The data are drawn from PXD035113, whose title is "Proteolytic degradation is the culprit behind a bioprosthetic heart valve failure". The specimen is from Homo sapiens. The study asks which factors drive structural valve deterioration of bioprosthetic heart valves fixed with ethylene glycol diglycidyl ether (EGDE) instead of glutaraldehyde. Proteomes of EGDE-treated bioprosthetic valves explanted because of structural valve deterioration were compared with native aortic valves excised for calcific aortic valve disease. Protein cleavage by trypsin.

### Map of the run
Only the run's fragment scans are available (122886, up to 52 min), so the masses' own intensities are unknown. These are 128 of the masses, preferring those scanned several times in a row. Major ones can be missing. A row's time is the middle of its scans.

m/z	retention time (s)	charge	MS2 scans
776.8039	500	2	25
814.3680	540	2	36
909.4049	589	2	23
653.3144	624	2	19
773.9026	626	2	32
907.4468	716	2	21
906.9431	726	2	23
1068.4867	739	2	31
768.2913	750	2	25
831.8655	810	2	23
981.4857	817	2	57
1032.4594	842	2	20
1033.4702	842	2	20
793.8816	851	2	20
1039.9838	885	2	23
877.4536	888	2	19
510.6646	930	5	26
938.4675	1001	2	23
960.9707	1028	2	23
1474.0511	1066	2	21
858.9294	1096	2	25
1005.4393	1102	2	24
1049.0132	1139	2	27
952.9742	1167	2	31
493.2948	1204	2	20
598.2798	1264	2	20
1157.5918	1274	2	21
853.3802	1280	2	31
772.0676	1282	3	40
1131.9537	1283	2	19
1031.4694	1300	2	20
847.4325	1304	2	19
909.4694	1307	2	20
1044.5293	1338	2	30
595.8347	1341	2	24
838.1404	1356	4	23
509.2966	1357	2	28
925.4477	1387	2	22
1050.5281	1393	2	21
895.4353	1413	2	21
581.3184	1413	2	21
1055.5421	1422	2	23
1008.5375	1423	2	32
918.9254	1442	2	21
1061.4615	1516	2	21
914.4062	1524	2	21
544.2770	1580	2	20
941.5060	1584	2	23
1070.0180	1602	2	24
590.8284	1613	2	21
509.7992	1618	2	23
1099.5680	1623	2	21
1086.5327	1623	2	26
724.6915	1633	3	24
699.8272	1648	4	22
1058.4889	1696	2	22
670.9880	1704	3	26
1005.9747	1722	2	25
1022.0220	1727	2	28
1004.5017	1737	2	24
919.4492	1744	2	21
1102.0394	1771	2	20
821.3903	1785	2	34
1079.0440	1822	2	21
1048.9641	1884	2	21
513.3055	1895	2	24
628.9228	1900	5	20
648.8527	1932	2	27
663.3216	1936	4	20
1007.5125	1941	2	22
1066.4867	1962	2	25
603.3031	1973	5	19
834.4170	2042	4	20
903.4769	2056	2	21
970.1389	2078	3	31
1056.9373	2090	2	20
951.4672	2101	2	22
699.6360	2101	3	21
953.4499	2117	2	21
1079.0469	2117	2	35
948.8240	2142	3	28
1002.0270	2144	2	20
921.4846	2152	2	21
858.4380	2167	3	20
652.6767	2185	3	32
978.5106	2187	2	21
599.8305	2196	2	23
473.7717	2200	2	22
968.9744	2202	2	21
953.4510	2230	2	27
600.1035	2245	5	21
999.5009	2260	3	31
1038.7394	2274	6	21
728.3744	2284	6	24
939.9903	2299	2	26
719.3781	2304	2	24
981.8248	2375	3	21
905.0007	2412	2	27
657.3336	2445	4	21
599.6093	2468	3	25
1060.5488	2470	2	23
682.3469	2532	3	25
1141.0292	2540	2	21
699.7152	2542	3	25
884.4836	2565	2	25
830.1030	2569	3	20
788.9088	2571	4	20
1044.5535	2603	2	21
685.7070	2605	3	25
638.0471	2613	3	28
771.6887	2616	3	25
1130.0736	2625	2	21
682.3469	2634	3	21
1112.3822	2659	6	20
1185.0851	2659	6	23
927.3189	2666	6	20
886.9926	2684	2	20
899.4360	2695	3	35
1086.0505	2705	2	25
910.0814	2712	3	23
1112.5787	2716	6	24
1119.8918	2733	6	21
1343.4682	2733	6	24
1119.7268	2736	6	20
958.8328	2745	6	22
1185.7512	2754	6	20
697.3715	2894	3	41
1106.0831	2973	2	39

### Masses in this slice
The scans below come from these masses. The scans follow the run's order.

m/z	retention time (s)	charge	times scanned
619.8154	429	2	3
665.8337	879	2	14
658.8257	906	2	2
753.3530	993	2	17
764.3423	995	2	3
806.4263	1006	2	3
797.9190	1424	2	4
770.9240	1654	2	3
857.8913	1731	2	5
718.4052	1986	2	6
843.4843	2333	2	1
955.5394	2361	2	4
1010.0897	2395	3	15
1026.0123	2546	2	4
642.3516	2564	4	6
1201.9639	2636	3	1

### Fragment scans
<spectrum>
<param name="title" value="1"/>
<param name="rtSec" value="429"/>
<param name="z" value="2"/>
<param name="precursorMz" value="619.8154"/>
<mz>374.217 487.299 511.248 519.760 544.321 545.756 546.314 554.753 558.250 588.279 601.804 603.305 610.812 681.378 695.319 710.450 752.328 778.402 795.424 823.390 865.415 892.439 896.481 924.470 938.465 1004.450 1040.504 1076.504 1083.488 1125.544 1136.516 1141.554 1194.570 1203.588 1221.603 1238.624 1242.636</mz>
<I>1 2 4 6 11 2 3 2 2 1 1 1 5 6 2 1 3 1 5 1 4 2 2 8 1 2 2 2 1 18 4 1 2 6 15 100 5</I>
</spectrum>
Fragment ions: prec 1238.62, y10 1125.54, y5 544.32, y8 924.47, y9(2+) 519.76, y6 681.38, prec-18(2+) 610.81, y7 795.42, y9-17(2+) 511.25, b8 865.42, b7 752.33, b6 695.32, y10-17(2+) 554.75, b5 558.25, y4 487.30, y3 374.22, y7-17 778.40
Shortlist:
1) LSNENHGIAQR: 0.99

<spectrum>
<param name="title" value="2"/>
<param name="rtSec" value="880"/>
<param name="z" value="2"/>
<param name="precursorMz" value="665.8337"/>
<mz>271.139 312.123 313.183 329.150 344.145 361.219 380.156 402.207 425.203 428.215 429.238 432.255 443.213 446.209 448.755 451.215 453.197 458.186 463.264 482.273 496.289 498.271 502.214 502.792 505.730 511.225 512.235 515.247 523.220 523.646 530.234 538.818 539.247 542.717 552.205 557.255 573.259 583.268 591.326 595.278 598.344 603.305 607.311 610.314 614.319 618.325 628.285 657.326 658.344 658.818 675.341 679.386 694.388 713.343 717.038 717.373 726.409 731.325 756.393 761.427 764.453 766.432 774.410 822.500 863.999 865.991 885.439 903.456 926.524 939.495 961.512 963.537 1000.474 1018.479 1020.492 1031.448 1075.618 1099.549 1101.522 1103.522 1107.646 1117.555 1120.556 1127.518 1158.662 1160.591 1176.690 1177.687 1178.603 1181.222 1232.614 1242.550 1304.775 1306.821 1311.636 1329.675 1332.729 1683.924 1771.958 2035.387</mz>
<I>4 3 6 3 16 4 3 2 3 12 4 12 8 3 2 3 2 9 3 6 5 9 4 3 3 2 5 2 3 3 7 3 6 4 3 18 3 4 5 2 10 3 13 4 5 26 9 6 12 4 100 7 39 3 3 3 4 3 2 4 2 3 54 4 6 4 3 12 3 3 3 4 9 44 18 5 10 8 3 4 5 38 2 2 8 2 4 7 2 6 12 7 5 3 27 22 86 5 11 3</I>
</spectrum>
Fragment ions: y8 774.41, y10 1018.48, y11 1117.56, b5 557.26, internal VED 344.15, y10-18 1000.47, internal NVED 458.19, b6 628.29, y11-18 1099.55, b5-18 539.25, prec-17(2+) 657.33, b3 313.18, y4-17 429.24, b4-17 425.20, y8-18 756.39
Shortlist:
1) VNVEDAGGE(+14.02)TLGR: 0.35

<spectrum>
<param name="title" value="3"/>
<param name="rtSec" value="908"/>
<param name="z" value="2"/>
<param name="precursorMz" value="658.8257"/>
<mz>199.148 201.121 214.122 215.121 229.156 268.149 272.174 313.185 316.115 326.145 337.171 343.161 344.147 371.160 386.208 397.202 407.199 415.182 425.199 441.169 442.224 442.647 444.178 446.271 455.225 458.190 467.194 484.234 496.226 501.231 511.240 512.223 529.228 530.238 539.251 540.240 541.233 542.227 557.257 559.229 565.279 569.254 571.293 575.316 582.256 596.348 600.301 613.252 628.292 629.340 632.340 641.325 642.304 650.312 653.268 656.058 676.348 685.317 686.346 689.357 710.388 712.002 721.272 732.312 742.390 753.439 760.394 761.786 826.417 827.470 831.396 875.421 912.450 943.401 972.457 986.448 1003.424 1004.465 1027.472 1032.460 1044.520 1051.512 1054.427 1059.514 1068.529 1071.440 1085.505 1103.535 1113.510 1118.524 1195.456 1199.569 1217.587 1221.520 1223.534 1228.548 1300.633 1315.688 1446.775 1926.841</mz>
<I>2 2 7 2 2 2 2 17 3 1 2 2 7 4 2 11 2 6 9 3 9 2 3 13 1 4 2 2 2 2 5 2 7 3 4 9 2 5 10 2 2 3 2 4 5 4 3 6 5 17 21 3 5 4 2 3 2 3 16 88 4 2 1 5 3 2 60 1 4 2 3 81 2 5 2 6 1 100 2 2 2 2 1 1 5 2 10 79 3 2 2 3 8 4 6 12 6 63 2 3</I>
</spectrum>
Fragment ions: y10 1004.47, y7 689.36, y9 875.42, y11 1103.54, y8 760.39, y6 632.34, b3 313.19, y4 446.27, b5 557.26, b11 1085.51, b4-17 425.20, b4 442.22, y12 1217.59, internal VED 344.15, b2 214.12, y10-18 986.45, internal VEDA 415.18, b6 628.29, prec-17(2+) 650.31, internal NVED 458.19, b5-18 539.25, y5 575.32, a6 600.30, y8-18 742.39, b7 685.32, internal EDA 316.12, y12-18 1199.57, internal NVE 343.16
Shortlist:
1) VNVEDAGGETLGR: 0.99

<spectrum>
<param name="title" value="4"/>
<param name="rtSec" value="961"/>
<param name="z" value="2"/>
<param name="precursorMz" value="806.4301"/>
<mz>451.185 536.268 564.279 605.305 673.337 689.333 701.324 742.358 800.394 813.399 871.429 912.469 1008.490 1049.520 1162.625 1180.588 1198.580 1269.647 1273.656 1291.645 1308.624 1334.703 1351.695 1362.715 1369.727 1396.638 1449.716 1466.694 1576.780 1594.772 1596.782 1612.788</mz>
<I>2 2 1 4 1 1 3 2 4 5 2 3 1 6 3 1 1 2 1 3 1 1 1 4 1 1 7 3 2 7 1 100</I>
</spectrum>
Fragment ions: b11 1269.65, b10-18 1180.59, b10 1198.58
Shortlist:
1) C(+57.02)VQKENPLTQAVPK: 0.60
Another precursor seems to contribute: YSAELHVAHWNSAK, 2+, precursor 806.89. Ions: b4 451.19, y5 605.31, b6 701.32, y6 742.36, b7 800.39, y7 813.40, b8 871.43, y8 912.47, b9 1008.49, y13 1449.72

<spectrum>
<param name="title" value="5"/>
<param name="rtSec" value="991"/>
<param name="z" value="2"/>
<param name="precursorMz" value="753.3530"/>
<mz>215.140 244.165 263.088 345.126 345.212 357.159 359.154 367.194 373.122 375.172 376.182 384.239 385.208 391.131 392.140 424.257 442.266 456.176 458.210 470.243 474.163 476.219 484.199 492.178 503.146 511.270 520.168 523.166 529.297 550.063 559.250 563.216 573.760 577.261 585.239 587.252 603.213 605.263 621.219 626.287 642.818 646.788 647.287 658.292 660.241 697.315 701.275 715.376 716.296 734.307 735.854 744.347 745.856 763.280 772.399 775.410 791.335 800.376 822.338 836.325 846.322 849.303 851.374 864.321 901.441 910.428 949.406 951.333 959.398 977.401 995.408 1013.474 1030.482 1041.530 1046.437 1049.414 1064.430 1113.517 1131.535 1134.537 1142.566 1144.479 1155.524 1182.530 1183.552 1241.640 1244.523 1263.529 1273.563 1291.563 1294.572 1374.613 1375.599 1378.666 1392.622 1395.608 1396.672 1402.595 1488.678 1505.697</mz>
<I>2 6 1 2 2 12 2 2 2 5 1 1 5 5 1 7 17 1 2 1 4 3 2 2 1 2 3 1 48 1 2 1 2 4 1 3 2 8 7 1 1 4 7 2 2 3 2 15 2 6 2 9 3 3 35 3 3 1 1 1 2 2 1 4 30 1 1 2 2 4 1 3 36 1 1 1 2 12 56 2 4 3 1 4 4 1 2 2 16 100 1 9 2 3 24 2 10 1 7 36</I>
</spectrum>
Fragment ions: y11 1291.56, y10 1131.54, y5 529.30, y9 1030.48, prec 1505.70, y7 772.40, y8 901.44, y12 1392.62, y4 442.27, y11-18 1273.56, y6 715.38, y10-18 1113.52, b3-18 357.16, y12-18 1374.61, prec-18(2+) 744.35, b5 605.26, y4-18 424.26, b6 734.31, y2 244.17, b3 375.17, internal C(+57.02)TE 391.13, a5 577.26, b8 977.40, b5-18 587.25, internal C(+57.02)TEE 520.17, b4 476.22, b7 791.34, y9-17 1013.47, y3 345.21, y12-17 1375.60, b4-18 458.21, internal TC(+57.02)TE 492.18, b9 1064.43, b11-18 1244.52, b2 215.14, b6-18 716.30, b8-18 959.40, a8 949.41, b9-18 1046.44
Shortlist:
1) ITC(+57.02)TEEGWSPTPK: 0.99

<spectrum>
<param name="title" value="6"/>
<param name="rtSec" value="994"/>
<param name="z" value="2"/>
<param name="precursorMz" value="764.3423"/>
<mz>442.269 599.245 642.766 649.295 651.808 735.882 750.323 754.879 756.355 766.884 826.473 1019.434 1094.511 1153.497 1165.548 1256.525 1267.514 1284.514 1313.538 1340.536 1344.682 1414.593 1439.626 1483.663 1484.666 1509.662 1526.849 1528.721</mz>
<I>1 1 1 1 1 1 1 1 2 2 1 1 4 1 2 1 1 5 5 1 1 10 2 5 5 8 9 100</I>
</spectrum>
Fragment ions: y12 1414.59, y11 1313.54, b11 1284.51, y4 442.27, y10 1153.50, a11 1256.53
Shortlist:
1) ITC(+57.02)TEEGWSPTPK, carrying a sodium ion in place of a proton (+21.982 Da) at an undetermined site: 0.40

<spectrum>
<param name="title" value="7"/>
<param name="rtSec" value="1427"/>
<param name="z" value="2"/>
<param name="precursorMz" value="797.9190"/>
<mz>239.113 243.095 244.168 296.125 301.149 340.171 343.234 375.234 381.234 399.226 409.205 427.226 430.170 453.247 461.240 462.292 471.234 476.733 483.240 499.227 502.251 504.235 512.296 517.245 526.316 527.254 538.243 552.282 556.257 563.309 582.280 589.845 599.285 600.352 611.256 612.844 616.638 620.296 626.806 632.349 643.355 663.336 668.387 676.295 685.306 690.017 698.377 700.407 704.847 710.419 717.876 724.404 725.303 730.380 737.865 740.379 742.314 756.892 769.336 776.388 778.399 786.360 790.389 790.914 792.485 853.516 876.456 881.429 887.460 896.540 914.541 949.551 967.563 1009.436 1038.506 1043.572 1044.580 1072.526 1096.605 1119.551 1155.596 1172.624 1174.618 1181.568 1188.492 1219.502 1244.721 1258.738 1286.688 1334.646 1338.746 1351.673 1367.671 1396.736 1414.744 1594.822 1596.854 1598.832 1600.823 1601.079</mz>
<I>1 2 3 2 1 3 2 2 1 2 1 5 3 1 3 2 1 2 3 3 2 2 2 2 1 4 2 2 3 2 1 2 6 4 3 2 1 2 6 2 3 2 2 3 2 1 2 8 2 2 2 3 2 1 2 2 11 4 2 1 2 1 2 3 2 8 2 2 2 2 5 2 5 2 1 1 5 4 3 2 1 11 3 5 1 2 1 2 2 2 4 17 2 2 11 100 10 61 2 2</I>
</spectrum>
Fragment ions: prec 1594.82, b12 1351.67, b6 742.31, y8 853.52, b11(2+) 626.81, b10 1181.57, y9 967.56, b9(2+) 527.25, b5-17 611.26, y2 244.17, y10 1096.61, b4 499.23, b8(2+) 476.73, y3 343.23, y9-18 949.55, b6-17 725.30, y11(2+) 612.84, b12-17 1334.65, b10-18(2+) 582.28
Shortlist:
1) C(+57.02)VQ(-17.03)KENPLTQAVPK: 0.75

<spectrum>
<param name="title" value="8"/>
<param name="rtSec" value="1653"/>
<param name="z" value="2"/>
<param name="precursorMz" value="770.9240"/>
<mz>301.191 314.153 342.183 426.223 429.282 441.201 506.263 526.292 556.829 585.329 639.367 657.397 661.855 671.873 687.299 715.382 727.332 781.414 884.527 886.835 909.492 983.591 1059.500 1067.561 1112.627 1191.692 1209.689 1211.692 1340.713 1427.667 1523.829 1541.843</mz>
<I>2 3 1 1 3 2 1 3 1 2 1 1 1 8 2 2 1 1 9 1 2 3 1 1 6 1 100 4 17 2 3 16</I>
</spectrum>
Fragment ions: y11 1209.69, y12 1340.71, y8 884.53, y10 1112.63, y9 983.59, b3-18 314.15, y4 429.28, y3 301.19, internal PEVD 441.20, y10(2+) 556.83, y11-18 1191.69, y12-18(2+) 661.86
Shortlist:
1) ISMPEVDLNLKGPK: 0.95

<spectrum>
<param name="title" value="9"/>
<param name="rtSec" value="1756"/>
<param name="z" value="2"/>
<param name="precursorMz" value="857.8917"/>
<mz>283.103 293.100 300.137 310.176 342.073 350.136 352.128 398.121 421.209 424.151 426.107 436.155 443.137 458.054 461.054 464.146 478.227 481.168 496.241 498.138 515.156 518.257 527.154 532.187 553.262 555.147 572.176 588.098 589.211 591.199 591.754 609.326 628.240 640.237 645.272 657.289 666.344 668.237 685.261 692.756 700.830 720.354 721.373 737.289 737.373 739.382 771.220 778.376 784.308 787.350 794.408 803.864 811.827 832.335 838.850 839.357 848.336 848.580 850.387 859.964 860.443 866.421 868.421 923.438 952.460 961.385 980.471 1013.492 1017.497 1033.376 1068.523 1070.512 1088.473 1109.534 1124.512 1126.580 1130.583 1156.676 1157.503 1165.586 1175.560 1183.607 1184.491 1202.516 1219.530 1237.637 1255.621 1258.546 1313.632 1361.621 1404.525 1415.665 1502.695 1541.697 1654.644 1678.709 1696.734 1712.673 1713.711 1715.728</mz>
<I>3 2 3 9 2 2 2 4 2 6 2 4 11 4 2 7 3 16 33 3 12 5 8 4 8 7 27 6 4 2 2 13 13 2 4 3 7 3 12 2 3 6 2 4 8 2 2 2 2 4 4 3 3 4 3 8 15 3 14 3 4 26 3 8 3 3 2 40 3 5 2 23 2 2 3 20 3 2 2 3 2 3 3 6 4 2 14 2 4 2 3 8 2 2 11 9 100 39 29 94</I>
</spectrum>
Fragment ions: y8 1013.49, y4 496.24, b4-17 572.18, y7 866.42, y9 1126.58, y10 1255.62, y5 609.33, b5-17 685.26, b3-17 443.14, y2 310.18, y6 737.37, y11 1415.67, y6-17 720.35, b9-17 1202.52, internal LFEQ 518.26, b9 1219.53, b6-17 832.34, b4 589.21, b7-17 961.39, y4-18 478.23, b2-17 283.10, y9-17 1109.53, internal GEY 350.14, y3-18 421.21, b10-18 1258.55
Shortlist:
1) (+57.02)-QNC(+57.02)ELFEQLGEYK: 0.60

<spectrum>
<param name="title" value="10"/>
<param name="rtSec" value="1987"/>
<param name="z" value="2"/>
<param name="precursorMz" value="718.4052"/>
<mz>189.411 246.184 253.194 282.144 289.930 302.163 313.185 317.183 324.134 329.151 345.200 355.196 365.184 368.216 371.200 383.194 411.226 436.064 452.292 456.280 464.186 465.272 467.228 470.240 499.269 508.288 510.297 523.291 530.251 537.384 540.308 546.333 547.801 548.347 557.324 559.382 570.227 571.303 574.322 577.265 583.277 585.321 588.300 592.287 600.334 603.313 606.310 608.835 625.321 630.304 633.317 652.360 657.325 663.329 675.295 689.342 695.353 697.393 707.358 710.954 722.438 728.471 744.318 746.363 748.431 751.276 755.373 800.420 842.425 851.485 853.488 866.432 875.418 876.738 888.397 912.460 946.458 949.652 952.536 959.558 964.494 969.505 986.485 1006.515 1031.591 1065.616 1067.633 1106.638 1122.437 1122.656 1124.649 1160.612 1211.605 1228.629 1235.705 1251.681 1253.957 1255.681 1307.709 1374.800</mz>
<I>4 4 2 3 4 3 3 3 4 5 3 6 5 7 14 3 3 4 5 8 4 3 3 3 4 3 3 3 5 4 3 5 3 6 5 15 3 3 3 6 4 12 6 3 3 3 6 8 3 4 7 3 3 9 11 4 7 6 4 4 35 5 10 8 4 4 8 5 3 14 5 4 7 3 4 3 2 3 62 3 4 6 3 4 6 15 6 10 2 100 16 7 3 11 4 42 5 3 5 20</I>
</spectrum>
Fragment ions: y10 1122.66, y8 952.54, y11 1251.68, y6 722.44, y9 1065.62, y5 559.38, y7 851.49, b6 585.32, y2 246.18, b9-18 946.46
Shortlist:
1) AIEGLTEYSLLVK: 0.99

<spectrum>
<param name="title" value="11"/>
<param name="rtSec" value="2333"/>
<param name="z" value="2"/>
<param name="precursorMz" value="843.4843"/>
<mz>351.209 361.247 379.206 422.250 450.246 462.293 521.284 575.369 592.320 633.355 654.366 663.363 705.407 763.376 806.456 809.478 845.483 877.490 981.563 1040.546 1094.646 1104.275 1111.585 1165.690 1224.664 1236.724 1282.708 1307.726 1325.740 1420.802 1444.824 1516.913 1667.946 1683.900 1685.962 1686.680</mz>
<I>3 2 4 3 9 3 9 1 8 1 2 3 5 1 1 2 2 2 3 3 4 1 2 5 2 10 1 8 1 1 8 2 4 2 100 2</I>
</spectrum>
Fragment ions: prec 1685.96, y12 1236.72, b5 450.25, b6 521.28, y14 1444.82, b14-18 1307.73, b7 592.32, y11 1165.69, b8 705.41, y10 1094.65, b4 379.21, y9 981.56, b11 1040.55, a5 422.25, y4 462.29, b14(2+) 663.36, b13 1224.66, b12 1111.59, b14-18(2+) 654.37, y7 809.48, y3 361.25, b10 877.49, b9 806.46, b15-18 1420.80, b14 1325.74, y5 575.37
Shortlist:
1) LGAHAAAITAYALTLTK: 0.99

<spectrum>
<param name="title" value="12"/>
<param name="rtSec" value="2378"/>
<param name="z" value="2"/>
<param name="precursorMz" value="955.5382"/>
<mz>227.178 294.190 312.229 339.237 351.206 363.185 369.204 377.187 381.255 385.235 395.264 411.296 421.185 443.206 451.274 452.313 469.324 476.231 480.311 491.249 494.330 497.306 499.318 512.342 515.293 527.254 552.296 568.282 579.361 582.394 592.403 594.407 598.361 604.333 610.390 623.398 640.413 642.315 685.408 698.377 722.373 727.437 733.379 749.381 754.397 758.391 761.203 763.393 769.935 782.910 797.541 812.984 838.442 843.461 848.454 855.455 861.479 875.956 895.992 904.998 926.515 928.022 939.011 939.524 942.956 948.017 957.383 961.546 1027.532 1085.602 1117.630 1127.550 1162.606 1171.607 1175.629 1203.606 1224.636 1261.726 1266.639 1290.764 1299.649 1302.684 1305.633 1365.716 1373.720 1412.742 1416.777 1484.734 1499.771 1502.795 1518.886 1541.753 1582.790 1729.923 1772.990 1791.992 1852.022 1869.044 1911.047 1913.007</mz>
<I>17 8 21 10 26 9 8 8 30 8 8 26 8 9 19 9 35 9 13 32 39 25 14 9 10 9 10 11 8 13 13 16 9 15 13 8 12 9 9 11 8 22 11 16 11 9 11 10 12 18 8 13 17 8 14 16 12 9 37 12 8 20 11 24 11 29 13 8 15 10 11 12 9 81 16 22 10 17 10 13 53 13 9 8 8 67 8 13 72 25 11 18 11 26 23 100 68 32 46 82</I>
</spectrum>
Fragment ions: y10 1171.61, y13 1499.77, y12 1412.74, y11 1299.65, y4 491.25, b4 411.30, b3 312.23, y5 604.33, y8 1027.53, b5-18 480.31, y6-18 733.38, y3 363.19
Shortlist:
1) VVLVSLQSGYLFIQTDK: 0.99

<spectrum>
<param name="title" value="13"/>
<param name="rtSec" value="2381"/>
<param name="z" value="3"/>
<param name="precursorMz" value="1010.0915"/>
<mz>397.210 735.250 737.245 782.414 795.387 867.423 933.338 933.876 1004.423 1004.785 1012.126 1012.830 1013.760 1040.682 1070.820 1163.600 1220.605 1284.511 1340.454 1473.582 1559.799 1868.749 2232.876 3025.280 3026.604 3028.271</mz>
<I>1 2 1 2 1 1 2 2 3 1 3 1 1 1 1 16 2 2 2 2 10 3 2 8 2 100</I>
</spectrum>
Fragment ions: prec 3028.27, prec-17(3+) 1004.42, b10 1284.51
Shortlist:
1) YYWEVHM(+15.99)GDSWNWAFGVC(+57.02)NNYWK: 0.60

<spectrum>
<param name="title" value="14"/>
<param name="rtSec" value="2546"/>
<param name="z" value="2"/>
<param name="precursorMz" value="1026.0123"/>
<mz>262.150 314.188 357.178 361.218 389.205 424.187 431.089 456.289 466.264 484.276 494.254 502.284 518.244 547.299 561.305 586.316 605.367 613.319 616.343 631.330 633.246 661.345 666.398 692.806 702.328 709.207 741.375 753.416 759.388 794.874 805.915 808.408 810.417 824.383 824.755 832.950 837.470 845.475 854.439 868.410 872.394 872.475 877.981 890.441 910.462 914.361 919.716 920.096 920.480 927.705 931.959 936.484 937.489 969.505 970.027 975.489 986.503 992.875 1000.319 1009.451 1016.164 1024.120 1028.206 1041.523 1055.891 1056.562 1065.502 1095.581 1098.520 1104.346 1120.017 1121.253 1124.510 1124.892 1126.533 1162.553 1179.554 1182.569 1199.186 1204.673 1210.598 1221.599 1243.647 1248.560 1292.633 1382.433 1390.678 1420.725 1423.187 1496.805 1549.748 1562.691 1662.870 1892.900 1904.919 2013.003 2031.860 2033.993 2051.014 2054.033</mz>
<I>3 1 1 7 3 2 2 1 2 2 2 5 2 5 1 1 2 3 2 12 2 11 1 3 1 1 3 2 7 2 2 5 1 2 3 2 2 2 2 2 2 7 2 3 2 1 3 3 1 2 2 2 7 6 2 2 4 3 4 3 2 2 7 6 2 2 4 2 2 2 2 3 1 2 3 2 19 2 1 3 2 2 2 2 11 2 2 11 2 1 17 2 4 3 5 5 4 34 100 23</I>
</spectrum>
Fragment ions: prec 2051.01, y9 1179.55, y12 1549.75, b6 631.33, y10 1292.63, y5 661.35, y11 1420.73, y3 361.22, b8 872.48, b7 759.39, b9-17 969.51, y6 808.41, y4 547.30, b5 502.28, b9 986.50, y8 1065.50, b4 389.21, b7-18 741.38, y2 262.15, b6-18 613.32, b5-18 484.28, y16(2+) 975.49, y15(2+) 931.96, y7 936.48, b12 1390.68, b10-17 1098.52, internal LNE 357.18, y11-17(2+) 702.33
Shortlist:
1) TSSLLEQLNEQFNWVSR: 0.99

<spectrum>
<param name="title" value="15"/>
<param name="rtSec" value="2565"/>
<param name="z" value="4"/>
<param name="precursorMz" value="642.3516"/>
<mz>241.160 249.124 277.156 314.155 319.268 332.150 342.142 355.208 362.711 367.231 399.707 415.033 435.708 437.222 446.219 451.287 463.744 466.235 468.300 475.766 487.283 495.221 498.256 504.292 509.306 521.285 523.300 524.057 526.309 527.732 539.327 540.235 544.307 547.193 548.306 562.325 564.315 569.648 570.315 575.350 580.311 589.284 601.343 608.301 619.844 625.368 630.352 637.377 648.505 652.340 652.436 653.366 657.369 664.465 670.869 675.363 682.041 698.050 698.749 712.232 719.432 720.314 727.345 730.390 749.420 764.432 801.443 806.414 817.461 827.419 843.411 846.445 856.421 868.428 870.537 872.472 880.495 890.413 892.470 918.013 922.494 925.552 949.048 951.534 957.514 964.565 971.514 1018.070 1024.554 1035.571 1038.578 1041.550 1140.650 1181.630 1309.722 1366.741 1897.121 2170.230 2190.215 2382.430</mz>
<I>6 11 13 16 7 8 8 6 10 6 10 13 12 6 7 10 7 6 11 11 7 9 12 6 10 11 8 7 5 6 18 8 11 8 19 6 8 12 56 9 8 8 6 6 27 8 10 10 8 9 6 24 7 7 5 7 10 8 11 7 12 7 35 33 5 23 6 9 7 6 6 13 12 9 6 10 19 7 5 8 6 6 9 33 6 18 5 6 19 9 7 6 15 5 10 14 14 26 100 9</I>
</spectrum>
Fragment ions: y10 951.53, y6 653.37, y9 880.50, y5 539.33, b7 856.42, y4 468.30, b16(2+) 872.47, y7(2+) 362.71, y12(2+) 575.35, y20(2+) 1018.07, y3 355.21, b18(2+) 957.51, b20-17(2+) 1041.55
Shortlist:
1) (+57.02)-EFTPPVQAAYQKVVAGVANALAHK: 0.30

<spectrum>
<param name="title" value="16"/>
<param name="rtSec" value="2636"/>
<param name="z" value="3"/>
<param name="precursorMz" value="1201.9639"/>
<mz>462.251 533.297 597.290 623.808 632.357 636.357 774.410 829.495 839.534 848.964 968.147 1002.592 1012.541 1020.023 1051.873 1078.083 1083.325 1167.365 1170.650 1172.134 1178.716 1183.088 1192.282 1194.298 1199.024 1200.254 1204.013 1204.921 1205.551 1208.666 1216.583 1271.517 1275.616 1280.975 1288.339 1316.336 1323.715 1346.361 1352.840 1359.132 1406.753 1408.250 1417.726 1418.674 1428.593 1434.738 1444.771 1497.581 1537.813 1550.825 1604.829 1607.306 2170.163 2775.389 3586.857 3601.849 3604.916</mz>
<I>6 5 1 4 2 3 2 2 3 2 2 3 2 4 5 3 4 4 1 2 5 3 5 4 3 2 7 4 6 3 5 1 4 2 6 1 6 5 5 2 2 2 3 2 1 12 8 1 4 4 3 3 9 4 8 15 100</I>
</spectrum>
Fragment ions: nothing assigned
Shortlist: unknown

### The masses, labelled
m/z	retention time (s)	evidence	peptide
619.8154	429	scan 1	LSNENHGIAQR
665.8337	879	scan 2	VNVEDAGGE(+14.02)TLGR (only a guess)
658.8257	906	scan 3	VNVEDAGGETLGR
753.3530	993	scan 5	ITC(+57.02)TEEGWSPTPK
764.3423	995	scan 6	ITC(+57.02)TEEGWSPTPK with a sodium ion in place of a proton (+21.982 Da) (unlocalised) (only a guess)
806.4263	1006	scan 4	C(+57.02)VQKENPLTQAVPK (uncertain)
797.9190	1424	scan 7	C(+57.02)VQ(-17.03)KENPLTQAVPK (uncertain)
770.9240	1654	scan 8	ISMPEVDLNLKGPK
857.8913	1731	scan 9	(+57.02)-QNC(+57.02)ELFEQLGEYK (uncertain)
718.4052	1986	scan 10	AIEGLTEYSLLVK
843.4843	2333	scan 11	LGAHAAAITAYALTLTK
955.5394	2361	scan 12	VVLVSLQSGYLFIQTDK
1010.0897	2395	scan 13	YYWEVHM(+15.99)GDSWNWAFGVC(+57.02)NNYWK (uncertain)
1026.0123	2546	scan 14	TSSLLEQLNEQFNWVSR
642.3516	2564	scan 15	(+57.02)-EFTPPVQAAYQKVVAGVANALAHK (only a guess)
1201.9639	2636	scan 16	not assigned